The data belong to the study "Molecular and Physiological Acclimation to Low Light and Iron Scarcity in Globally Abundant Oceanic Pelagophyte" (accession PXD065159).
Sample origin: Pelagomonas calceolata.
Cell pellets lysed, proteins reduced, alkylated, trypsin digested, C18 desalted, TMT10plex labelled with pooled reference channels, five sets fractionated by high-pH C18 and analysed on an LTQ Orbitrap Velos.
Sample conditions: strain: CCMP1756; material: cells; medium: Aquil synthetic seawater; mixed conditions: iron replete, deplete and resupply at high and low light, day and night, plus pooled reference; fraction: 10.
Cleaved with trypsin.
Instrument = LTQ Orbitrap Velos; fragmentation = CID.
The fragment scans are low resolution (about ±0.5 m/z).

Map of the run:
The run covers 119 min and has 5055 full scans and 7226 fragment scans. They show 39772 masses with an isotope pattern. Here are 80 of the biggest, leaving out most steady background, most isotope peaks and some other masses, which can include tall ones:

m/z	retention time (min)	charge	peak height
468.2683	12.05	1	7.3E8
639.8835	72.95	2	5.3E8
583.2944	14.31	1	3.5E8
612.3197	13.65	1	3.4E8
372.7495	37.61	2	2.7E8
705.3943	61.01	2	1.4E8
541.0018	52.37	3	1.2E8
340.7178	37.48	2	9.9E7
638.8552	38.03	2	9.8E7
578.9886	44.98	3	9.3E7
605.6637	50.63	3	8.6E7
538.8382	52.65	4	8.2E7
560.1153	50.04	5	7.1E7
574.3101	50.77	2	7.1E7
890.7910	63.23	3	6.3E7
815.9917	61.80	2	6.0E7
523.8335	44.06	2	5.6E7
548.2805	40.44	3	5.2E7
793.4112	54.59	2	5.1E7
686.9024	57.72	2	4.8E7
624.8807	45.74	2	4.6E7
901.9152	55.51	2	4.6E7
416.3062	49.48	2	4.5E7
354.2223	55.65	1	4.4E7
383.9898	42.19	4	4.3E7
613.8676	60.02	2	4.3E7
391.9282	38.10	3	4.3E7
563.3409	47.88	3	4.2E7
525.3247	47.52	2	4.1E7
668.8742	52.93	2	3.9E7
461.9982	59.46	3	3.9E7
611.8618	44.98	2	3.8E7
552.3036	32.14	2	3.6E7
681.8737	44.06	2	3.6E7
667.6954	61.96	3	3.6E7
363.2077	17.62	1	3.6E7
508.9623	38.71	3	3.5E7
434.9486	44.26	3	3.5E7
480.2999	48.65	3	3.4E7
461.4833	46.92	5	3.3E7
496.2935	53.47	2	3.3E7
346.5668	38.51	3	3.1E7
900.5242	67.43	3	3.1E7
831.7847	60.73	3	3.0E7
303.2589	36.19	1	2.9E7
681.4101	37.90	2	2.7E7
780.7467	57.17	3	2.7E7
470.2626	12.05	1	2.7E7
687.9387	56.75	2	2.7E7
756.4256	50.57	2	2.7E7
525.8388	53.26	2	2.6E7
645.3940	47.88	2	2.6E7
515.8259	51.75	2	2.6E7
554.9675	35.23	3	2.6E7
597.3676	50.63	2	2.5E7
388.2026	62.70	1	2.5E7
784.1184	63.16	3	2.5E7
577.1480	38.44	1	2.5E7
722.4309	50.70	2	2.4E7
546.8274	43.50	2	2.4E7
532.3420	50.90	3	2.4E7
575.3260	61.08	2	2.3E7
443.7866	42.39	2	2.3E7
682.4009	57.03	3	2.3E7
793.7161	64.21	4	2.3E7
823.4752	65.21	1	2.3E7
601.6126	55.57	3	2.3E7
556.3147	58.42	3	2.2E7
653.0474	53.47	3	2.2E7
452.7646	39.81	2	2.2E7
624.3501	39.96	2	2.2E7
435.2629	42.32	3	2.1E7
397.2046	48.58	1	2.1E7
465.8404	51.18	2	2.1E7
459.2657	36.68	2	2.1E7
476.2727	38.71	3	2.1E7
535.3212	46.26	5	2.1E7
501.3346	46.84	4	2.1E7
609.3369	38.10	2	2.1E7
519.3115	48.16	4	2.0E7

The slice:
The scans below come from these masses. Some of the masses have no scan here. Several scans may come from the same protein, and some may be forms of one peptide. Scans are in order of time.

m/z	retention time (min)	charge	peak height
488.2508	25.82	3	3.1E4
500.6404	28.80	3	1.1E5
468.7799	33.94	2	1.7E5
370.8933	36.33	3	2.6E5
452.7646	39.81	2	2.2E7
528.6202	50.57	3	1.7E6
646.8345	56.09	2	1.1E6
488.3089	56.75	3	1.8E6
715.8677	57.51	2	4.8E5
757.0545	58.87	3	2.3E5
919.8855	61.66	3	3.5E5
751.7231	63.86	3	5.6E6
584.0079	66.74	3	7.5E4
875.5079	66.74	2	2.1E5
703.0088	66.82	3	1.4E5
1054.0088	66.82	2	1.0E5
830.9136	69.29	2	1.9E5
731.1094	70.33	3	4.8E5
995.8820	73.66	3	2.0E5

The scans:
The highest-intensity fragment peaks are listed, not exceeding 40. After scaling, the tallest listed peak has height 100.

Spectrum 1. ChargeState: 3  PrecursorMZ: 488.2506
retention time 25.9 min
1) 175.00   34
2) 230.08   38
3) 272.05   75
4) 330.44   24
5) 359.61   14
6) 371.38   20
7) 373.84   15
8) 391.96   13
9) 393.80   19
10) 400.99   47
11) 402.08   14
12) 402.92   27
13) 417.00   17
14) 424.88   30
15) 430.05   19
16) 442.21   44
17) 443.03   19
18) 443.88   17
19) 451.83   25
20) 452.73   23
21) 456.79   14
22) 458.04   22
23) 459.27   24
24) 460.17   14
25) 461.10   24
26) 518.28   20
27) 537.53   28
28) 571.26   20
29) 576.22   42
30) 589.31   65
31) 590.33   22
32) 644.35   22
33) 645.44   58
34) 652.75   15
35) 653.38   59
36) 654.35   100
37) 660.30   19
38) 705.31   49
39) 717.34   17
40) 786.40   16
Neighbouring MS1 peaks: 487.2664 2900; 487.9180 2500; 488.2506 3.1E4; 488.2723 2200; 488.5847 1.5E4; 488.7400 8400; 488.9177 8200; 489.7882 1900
Match: [TMT6plex]-C[Carbamidomethyl]AGAAGSAEAGRR
ID confidence: 99%
Marked peaks: 175.00 y1, 230.08 y4^2+, 330.44 y6^2+, 373.84 y7^2+, 402.92 b7^2+, 442.21 y4-17, 459.27 y4, 461.10 b2, 518.28 b3, 537.53 y12^2+, 571.26 b4-18 or y5-17, 589.31 b4, 590.33 b4 13C, 660.30 b5, 717.34 b6, 786.40 b7-18 or y8-17

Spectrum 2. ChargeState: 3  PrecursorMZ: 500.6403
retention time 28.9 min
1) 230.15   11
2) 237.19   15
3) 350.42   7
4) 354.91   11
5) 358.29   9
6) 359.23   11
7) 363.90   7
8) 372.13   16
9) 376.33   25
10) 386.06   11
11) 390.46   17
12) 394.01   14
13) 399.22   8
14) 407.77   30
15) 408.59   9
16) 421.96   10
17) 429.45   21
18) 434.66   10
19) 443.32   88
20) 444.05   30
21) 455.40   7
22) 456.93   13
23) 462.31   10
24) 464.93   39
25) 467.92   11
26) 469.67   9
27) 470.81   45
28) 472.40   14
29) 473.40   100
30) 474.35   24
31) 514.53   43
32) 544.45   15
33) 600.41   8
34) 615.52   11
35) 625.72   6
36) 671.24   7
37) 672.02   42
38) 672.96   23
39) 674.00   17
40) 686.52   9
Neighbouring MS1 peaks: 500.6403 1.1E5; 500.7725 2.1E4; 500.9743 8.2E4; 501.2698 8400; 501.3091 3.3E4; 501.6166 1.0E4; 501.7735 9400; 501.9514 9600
Match: [TMT6plex]-RQQTAAAAPK[TMT6plex]
ID confidence: 99%
Marked peaks: 237.19 y2^2+, 358.29 y1-18 or a1, 376.33 y1, 407.77 b5^2+, 443.32 b6^2+, 455.40 y2-18, 473.40 y2, 474.35 y2 13C, 514.53 b8^2+, 544.45 y3, 615.52 y4, 686.52 y5

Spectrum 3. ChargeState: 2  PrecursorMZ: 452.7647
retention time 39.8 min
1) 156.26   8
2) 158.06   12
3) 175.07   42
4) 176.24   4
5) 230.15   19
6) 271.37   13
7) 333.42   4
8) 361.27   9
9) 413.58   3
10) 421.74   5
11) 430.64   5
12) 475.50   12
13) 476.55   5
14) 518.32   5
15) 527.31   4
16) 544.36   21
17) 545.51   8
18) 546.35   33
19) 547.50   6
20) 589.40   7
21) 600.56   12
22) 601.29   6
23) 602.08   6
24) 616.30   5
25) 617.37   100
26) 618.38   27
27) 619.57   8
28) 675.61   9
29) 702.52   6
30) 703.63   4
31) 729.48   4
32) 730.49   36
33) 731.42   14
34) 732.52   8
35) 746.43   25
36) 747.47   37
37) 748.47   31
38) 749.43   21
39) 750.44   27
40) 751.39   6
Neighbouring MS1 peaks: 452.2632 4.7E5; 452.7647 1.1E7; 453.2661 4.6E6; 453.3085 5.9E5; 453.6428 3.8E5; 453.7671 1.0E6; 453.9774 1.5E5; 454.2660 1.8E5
Match: [TMT6plex]-GGMAALR
ID confidence: 80%
Marked peaks: 158.06 y1-17, 175.07 y1, 475.50 b3, 518.32 a4, 544.36 y5-17, 545.51 y5-17 13C, 546.35 b4, 547.50 b4 13C, 589.40 a5, 601.29 y6-17, 617.37 b5, 618.38 y6, 619.57 y6 13C, 702.52 a6, 730.49 b6, 731.42 b6 13C

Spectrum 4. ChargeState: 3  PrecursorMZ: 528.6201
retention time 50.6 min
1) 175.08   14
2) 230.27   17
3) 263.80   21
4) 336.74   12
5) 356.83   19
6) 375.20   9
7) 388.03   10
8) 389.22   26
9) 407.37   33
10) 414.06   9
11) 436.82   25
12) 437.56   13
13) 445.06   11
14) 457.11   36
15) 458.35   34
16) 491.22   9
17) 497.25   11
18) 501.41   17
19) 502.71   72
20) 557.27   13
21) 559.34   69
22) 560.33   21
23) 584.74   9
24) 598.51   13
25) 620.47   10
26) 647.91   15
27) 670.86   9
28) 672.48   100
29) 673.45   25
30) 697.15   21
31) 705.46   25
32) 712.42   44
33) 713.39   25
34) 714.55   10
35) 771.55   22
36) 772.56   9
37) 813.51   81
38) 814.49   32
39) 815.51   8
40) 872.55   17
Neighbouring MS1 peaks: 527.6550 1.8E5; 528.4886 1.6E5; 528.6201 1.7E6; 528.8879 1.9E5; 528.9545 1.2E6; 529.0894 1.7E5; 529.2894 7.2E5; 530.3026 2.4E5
Match: [TMT6plex]-GTGNLVTWHVDR
ID confidence: 99%
Marked peaks: 175.08 y1, 263.80 y4^2+, 356.83 y5^2+, 389.22 y3, 407.37 y6^2+, 436.82 b7^2+, 457.11 y7^2+, 559.34 b4, 560.33 b4 13C, 598.51 b9^2+, 647.91 b10^2+, 672.48 b5, 673.45 b5 13C, 705.46 b11^2+, 712.42 y5, 713.39 y5 13C, 771.55 b6, 772.56 b6 13C, 813.51 y6, 814.49 y6 13C, 872.55 b7

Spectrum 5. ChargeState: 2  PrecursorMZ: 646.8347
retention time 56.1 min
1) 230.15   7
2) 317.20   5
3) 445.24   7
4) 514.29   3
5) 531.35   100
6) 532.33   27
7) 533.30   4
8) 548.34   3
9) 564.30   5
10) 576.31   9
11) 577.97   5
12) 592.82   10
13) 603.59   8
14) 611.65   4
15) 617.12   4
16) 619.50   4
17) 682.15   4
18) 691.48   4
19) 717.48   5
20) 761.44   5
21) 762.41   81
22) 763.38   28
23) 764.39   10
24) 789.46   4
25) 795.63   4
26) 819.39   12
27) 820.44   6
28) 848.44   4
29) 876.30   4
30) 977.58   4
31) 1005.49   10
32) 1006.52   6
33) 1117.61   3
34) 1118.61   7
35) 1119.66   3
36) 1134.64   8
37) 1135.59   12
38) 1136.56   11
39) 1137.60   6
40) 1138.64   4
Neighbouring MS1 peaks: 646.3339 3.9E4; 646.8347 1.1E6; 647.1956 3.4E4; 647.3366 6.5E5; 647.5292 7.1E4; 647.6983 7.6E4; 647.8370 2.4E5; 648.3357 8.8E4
Match: [TMT6plex]-SQMADGWLR
ID confidence: 99%
Marked peaks: 317.20 b1, 445.24 b2, 514.29 y4-17, 531.35 y4, 532.33 y4 13C, 548.34 a3, 576.31 b3, 717.48 y6, 762.41 b5, 763.38 b5 13C, 819.39 b6, 820.44 b6 13C, 848.44 y7, 977.58 a7, 1005.49 b7, 1006.52 b7 13C, 1118.61 b8, 1119.66 b8 13C

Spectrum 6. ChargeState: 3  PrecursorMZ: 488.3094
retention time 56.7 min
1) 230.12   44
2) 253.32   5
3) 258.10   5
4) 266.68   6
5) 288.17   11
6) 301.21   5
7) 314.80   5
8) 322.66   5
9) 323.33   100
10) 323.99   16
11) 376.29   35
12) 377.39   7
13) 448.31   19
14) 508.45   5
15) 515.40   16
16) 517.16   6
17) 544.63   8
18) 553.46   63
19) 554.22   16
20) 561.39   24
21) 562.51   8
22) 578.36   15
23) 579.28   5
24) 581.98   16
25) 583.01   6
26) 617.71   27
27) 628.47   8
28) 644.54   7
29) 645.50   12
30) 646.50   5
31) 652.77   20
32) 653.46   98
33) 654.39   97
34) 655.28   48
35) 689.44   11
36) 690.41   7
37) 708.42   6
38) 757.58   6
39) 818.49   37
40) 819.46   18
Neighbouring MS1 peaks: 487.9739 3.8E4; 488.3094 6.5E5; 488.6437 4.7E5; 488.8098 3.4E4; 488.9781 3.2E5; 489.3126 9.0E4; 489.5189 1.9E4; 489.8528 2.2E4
Match: [TMT6plex]-AFLQELRK[TMT6plex]
ID confidence: 98%
Marked peaks: 266.68 y2^2+, 301.21 b1, 323.33 y3^2+, 376.29 y1, 377.39 y1 13C, 448.31 b2, 508.45 y6^2+, 515.40 y2-17, 544.63 b7^2+, 561.39 b3, 562.51 b3 13C, 581.98 y7^2+, 628.47 y3-17, 645.50 y3, 646.50 y3 13C, 689.44 b4, 757.58 y4-17, 818.49 b5, 819.46 b5 13C

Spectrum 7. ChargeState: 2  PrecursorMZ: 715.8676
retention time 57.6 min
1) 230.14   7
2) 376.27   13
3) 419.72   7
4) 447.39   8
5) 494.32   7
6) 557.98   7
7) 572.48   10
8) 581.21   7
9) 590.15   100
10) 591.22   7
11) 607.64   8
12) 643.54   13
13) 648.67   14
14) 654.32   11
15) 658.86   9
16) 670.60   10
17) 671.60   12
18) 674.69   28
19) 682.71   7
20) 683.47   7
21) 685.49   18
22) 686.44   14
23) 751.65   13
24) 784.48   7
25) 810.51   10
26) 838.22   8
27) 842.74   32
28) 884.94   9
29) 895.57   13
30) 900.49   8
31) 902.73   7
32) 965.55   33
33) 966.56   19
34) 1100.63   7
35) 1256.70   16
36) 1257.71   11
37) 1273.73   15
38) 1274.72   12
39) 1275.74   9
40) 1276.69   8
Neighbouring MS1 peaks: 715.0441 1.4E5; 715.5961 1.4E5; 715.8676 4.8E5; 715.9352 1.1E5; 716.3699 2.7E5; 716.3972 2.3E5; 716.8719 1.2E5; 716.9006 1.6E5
Match: [TMT6plex]-TYC[Carbamidomethyl]LQFVDR
ID confidence: 90%
Marked peaks: 494.32 b2, 654.32 b3, 895.57 b5, 1100.63 y8, 1256.70 b8, 1257.71 b8 13C

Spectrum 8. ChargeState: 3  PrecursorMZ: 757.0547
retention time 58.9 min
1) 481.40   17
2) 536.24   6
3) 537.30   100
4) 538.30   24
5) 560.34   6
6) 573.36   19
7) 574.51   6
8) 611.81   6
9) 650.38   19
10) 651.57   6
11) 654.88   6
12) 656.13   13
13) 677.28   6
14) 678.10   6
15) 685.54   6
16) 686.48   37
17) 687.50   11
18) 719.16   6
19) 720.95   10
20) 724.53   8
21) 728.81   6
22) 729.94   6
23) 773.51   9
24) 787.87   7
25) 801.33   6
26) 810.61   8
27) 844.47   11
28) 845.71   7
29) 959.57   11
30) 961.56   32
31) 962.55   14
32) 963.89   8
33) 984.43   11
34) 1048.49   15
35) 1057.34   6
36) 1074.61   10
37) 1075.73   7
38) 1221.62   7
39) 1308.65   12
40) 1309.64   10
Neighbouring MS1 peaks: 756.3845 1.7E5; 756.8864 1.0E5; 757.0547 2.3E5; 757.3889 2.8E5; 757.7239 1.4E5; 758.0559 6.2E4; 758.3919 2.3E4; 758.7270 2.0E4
Match: [TMT6plex]-MLVISADDM[Oxidation]SPDVIPHGAR
ID confidence: 99%
Marked peaks: 481.40 y9^2+, 537.30 y5, 538.30 y5 13C, 573.36 b3, 574.51 b3 13C, 650.38 y6, 651.57 y6 13C, 654.88 b10^2+, 656.13 y12^2+, 686.48 b4, 687.50 b4 13C, 773.51 b5, 801.33 b13-18^2+, 810.61 b13^2+, 844.47 b6, 959.57 b7, 961.56 y9, 962.55 y9 13C, 984.43 b16^2+, 1048.49 y10 or b18^2+, 1074.61 b8, 1075.73 b8 13C, 1221.62 b9, 1308.65 b10, 1309.64 b10 13C

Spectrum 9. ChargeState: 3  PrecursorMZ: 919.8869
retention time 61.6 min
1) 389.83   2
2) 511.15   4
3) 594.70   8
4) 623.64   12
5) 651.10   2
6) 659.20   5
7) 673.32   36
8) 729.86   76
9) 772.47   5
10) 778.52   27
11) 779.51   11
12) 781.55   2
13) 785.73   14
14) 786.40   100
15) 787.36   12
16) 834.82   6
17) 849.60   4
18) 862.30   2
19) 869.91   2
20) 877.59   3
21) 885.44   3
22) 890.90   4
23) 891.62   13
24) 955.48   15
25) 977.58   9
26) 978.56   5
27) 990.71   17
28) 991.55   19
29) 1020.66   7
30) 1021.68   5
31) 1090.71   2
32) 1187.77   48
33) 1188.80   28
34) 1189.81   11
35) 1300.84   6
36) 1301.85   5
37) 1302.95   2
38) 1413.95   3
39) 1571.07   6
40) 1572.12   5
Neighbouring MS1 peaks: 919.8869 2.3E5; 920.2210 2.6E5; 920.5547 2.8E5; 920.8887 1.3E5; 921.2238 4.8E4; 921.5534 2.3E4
Match: [TMT6plex]-GRVPAAPAAPAGVILPLAGAPPAGAPIR
ID confidence: 90%
Marked peaks: 389.83 y8^2+, 511.15 b9^2+, 623.64 b12^2+, 651.10 y14^2+, 673.32 b13^2+, 729.86 b14^2+, 778.52 y8, 779.51 y8 13C, 781.55 b6, 785.73 y17^2+, 786.40 b15^2+, 834.82 b16^2+, 849.60 y9, 869.91 y19^2+, 955.48 b19^2+, 977.58 y11, 978.56 y11 13C, 990.71 b20^2+, 1020.66 b9, 1021.68 b9 13C, 1090.71 y12, 1187.77 y13, 1300.84 y14, 1301.85 y14 13C, 1413.95 y15, 1571.07 b15, 1572.12 b15 13C

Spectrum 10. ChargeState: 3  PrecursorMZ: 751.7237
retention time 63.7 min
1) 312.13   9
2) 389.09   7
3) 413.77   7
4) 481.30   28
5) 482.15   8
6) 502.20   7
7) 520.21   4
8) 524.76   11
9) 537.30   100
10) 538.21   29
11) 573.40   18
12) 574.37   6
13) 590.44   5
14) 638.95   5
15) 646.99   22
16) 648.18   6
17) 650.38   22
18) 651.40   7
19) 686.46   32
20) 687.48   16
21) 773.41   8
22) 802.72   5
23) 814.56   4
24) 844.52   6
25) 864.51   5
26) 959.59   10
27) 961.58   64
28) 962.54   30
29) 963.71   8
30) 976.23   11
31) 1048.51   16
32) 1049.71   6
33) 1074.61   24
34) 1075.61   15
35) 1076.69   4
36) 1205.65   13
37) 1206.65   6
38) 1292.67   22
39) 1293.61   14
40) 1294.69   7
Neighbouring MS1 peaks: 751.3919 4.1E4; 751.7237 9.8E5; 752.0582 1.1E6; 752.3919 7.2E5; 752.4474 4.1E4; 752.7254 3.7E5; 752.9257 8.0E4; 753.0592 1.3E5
Relative to scan 8, this peptide measures about 15.99 Da lighter. Recurring here: scan 8's b5, b6, b7, b8, y5, y6, y9 and y9^2+. Shifted by that mass, divided by the ion's charge: scan 8's b9 to 1205.65, b10 to 1292.67, b10^2+ to 646.99, b13^2+ to 802.72, b16^2+ to 976.23.
Match: [TMT6plex]-MLVISADDMSPDVIPHGAR
ID confidence: 99%
Marked peaks: 481.30 y9^2+, 520.21 y5-17, 524.76 y10^2+, 537.30 y5, 538.21 y5 13C, 573.40 b3, 574.37 b3 13C, 590.44 y11^2+, 638.95 y12-18^2+, 646.99 b10^2+, 650.38 y6, 651.40 y6 13C, 686.46 b4, 687.48 b4 13C, 773.41 b5, 802.72 b13^2+, 844.52 b6, 864.51 y8, 959.59 b7, 961.58 y9, 962.54 y9 13C, 976.23 b16^2+, 1048.51 y10, 1049.71 y10 13C, 1074.61 b8, 1075.61 b8 13C, 1205.65 b9, 1206.65 b9 13C, 1292.67 b10, 1293.61 b10 13C

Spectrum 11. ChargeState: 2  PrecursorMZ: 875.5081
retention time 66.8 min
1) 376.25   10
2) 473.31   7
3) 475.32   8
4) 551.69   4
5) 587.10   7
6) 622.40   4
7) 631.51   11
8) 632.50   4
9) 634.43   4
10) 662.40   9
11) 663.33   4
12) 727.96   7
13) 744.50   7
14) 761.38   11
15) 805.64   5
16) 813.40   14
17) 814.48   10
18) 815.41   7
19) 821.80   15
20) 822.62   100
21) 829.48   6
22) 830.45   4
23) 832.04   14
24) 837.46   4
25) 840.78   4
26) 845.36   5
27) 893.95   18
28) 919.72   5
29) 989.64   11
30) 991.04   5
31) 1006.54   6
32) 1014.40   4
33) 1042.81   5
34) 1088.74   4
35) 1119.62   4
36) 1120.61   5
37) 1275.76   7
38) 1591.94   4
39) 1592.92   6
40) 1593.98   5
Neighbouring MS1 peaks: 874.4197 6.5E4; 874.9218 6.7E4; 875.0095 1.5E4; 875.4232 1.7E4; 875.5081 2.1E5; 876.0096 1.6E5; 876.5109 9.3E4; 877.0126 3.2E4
Match: [TMT6plex]-NNGFVNMLGVVK[TMT6plex]
ID confidence: 99%
Marked peaks: 376.25 y1, 475.32 y2, 631.51 y4, 632.50 y4 13C, 634.43 a4, 662.40 b4, 663.33 b4 13C, 761.38 b5, 989.64 y7, 1006.54 b7, 1088.74 y8, 1119.62 b8

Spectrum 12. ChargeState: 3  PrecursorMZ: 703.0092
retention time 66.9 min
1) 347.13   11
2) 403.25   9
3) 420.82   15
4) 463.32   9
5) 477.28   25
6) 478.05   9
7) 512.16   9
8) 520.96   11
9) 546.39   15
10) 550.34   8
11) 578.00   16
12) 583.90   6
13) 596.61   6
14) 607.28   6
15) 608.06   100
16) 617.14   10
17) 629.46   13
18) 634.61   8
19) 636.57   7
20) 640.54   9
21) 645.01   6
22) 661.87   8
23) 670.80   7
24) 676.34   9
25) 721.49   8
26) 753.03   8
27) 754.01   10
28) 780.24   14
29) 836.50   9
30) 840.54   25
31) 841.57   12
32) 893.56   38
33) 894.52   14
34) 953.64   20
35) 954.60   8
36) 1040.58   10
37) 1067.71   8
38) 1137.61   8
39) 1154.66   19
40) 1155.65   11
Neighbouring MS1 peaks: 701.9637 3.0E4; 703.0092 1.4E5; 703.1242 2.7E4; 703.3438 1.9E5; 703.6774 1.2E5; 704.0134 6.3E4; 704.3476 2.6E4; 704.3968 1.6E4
Match: [TMT6plex]-TSQM[Oxidation]FINFGDNGFLDR
ID confidence: 99%
Marked peaks: 403.25 y3, 420.82 b5^2+, 520.96 y9^2+, 546.39 b3, 550.34 y4, 578.00 y10^2+, 607.28 y5, 608.06 b8^2+, 634.61 y11^2+, 636.57 b9^2+, 676.34 b4-17, 721.49 y6, 836.50 y7, 840.54 b5, 841.57 b5 13C, 893.56 y8, 894.52 y8 13C, 953.64 b6, 954.60 b6 13C, 1040.58 y9, 1067.71 b7, 1137.61 y10-17, 1154.66 y10, 1155.65 y10 13C

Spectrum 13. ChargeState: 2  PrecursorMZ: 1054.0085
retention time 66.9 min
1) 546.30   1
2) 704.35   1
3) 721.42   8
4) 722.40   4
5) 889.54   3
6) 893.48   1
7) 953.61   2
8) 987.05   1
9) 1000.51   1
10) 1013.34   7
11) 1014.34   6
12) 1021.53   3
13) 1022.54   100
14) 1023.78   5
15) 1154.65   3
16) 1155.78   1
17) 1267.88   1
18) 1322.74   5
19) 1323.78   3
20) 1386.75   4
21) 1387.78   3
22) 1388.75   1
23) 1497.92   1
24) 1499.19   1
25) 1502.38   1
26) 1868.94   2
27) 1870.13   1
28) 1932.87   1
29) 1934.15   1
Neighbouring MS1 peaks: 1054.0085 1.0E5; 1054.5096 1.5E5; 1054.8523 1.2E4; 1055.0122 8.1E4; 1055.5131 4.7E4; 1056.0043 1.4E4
The same neutral mass as scan 12, in a different charge state and at about the same time. Shared peaks include that scan's b6, y6 and y10.
Match: [TMT6plex]-TSQM[Oxidation]FINFGDNGFLDR
ID confidence: 90%
Marked peaks: 721.42 y6, 722.40 y6 13C, 953.61 b6, 1022.54 y9-18, 1154.65 y10, 1155.78 y10 13C, 1386.75 b10, 1387.78 b10 13C, 1932.87 b15

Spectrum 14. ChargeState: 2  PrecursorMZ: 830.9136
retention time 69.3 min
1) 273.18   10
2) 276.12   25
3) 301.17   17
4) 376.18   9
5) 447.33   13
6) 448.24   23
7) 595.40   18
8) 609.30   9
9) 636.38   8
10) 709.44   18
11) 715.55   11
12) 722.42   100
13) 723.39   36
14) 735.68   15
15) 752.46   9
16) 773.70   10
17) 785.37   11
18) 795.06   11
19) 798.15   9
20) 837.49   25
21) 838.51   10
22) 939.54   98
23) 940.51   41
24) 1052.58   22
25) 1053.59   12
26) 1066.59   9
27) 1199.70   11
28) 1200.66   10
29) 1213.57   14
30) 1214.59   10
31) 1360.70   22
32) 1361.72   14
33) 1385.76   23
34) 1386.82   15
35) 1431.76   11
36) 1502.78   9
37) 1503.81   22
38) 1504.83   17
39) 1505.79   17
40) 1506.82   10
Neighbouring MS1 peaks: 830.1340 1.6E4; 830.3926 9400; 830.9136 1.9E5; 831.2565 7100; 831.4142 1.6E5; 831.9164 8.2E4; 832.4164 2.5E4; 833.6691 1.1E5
Match: [TMT6plex]-AFFNDDIFGETR
ID confidence: 99%
Marked peaks: 273.18 a1, 276.12 y2, 301.17 b1, 448.24 b2, 595.40 b3, 609.30 y5, 709.44 b4, 722.42 y6, 723.39 y6 13C, 837.49 y7, 838.51 y7 13C, 939.54 b6, 940.51 b6 13C, 1052.58 b7, 1053.59 b7 13C, 1066.59 y9, 1199.70 b8, 1200.66 b8 13C, 1213.57 y10, 1214.59 y10 13C, 1360.70 y11, 1361.72 y11 13C, 1385.76 b10, 1386.82 b10 13C

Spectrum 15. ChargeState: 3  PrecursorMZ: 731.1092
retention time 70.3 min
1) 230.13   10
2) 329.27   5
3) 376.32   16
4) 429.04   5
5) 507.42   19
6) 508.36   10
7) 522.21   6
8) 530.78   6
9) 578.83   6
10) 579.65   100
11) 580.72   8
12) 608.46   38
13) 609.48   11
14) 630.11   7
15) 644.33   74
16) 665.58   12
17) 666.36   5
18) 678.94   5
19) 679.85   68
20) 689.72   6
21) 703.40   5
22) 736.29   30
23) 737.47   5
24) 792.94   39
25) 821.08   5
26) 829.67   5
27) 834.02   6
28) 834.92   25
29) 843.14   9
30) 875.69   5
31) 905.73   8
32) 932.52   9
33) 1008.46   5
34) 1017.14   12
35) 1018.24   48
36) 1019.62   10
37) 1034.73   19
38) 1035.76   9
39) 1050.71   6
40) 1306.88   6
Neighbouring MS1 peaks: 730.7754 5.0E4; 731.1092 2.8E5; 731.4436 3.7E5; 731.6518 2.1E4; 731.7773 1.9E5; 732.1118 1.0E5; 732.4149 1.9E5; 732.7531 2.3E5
Match: [TMT6plex]-VIK[TMT6plex]GWDEALLTMK[TMT6plex]
ID confidence: 99%
Marked peaks: 329.27 b1, 376.32 y1, 429.04 b4^2+, 507.42 y2, 522.21 b5^2+, 579.65 b6^2+, 608.46 y3, 609.48 y3 13C, 644.33 b7^2+, 679.85 b8^2+, 736.29 b9^2+, 792.94 b10^2+, 834.02 b11-18^2+, 843.14 b11^2+, 875.69 y11^2+, 905.73 y6, 932.52 y12^2+, 1034.73 y7, 1035.76 y7 13C

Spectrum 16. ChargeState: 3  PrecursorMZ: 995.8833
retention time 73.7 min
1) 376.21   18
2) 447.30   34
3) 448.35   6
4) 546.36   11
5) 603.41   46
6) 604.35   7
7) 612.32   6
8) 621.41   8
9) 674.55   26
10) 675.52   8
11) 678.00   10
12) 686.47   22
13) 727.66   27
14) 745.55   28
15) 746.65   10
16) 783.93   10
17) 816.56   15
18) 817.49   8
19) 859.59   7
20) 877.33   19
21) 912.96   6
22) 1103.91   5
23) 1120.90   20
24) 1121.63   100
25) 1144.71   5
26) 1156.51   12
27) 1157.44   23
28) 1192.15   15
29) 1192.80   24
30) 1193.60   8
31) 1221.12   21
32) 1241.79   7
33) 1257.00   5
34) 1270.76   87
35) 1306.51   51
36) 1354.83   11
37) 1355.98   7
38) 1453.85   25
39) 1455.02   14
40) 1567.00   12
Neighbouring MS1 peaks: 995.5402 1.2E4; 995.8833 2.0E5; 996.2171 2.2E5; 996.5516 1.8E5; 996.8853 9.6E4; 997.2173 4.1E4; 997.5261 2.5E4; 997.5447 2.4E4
Match: [TMT6plex]-QVTQPDETLLVLDAMTGQAAAGVAK[TMT6plex]
ID confidence: 99%
Marked peaks: 376.21 y1, 447.30 y2, 448.35 y2 13C, 546.36 y3, 603.41 y4, 604.35 y4 13C, 621.41 b9^2+, 674.55 y5, 675.52 y5 13C, 678.00 b10^2+, 686.47 b4, 727.66 b11^2+ or y6-18, 745.55 y6, 746.65 y6 13C, 783.93 b12^2+, 816.56 y7, 817.49 y7 13C, 877.33 b14^2+, 1120.90 b19^2+, 1156.51 b20^2+, 1192.15 b21^2+, 1221.12 b22^2+, 1241.79 b9, 1354.83 b10, 1355.98 b10 13C, 1453.85 b11, 1455.02 b11 13C, 1567.00 b12

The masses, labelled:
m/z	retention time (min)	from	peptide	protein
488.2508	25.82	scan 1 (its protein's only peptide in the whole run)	[TMT6plex]-C[Carbamidomethyl]AGAAGSAEAGRR	Ubiquitin carboxyl-terminal hydrolase (A0A7S3ZWN6) (rests on one peptide)
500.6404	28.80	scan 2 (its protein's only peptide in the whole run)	[TMT6plex]-RQQTAAAAPK[TMT6plex]	Uncharacterized protein (A0A7S3ZW35) (rests on one peptide)
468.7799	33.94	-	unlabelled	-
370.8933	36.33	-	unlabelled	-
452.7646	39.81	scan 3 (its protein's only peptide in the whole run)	[TMT6plex]-GGMAALR (uncertain)	Poly [ADP-ribose] polymerase (A0A7S4A0S5), if the peptide is right (rests on one peptide)
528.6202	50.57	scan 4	[TMT6plex]-GTGNLVTWHVDR	Uncharacterized protein (A0A7S3ZV04)
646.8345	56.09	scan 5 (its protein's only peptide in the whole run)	[TMT6plex]-SQMADGWLR	Phosphotyrosine protein phosphatase I domain-containing protein (A0A6S8RQX7) (rests on one peptide)
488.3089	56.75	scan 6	[TMT6plex]-AFLQELRK[TMT6plex]	Phosphomannomutase (A0A7S4A6V5)
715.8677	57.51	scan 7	[TMT6plex]-TYC[Carbamidomethyl]LQFVDR	Phosphomannomutase (A0A7S4A6V5)
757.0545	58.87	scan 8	[TMT6plex]-MLVISADDM[Oxidation]SPDVIPHGAR	Uncharacterized protein (A0A7S3ZV04)
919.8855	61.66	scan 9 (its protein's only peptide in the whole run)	[TMT6plex]-GRVPAAPAAPAGVILPLAGAPPAGAPIR	SET domain-containing protein (A0A8J2WRZ4) (rests on one peptide)
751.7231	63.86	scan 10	[TMT6plex]-MLVISADDMSPDVIPHGAR	Uncharacterized protein (A0A7S3ZV04)
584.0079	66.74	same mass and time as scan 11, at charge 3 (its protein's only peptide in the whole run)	[TMT6plex]-NNGFVNMLGVVK[TMT6plex]	Fe-S metabolism associated domain-containing protein (A0A8J2WSK5) (rests on one peptide)
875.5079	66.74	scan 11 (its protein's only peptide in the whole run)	[TMT6plex]-NNGFVNMLGVVK[TMT6plex]	Fe-S metabolism associated domain-containing protein (A0A8J2WSK5) (rests on one peptide)
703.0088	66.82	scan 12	[TMT6plex]-TSQM[Oxidation]FINFGDNGFLDR	Peptidyl-prolyl cis-trans isomerase (A0A8J2S9F6)
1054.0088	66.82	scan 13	[TMT6plex]-TSQM[Oxidation]FINFGDNGFLDR	Peptidyl-prolyl cis-trans isomerase (A0A8J2S9F6)
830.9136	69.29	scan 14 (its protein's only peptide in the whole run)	[TMT6plex]-AFFNDDIFGETR	Coronin (A0A7S3ZYP9) (rests on one peptide)
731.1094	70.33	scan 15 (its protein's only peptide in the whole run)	[TMT6plex]-VIK[TMT6plex]GWDEALLTMK[TMT6plex]	peptidylprolyl isomerase (A0A8J2SYW3) (rests on one peptide)
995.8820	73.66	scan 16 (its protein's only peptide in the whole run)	[TMT6plex]-QVTQPDETLLVLDAMTGQAAAGVAK[TMT6plex]	signal-recognition-particle GTPase (A0A7S4A3S6) (rests on one peptide)

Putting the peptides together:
- Scans 4, 8 and 10: 2 peptides of Uncharacterized protein (PCAL00307_LOCUS10321, A0A7S3ZV04). These scans cover residues 422-433 and 450-468 of its 495 residues.
- Scans 6 and 7: 2 peptides of Phosphomannomutase (PCAL00307_LOCUS20780, A0A7S4A6V5). These scans cover residues 80-87 and 240-248 of its 297 residues.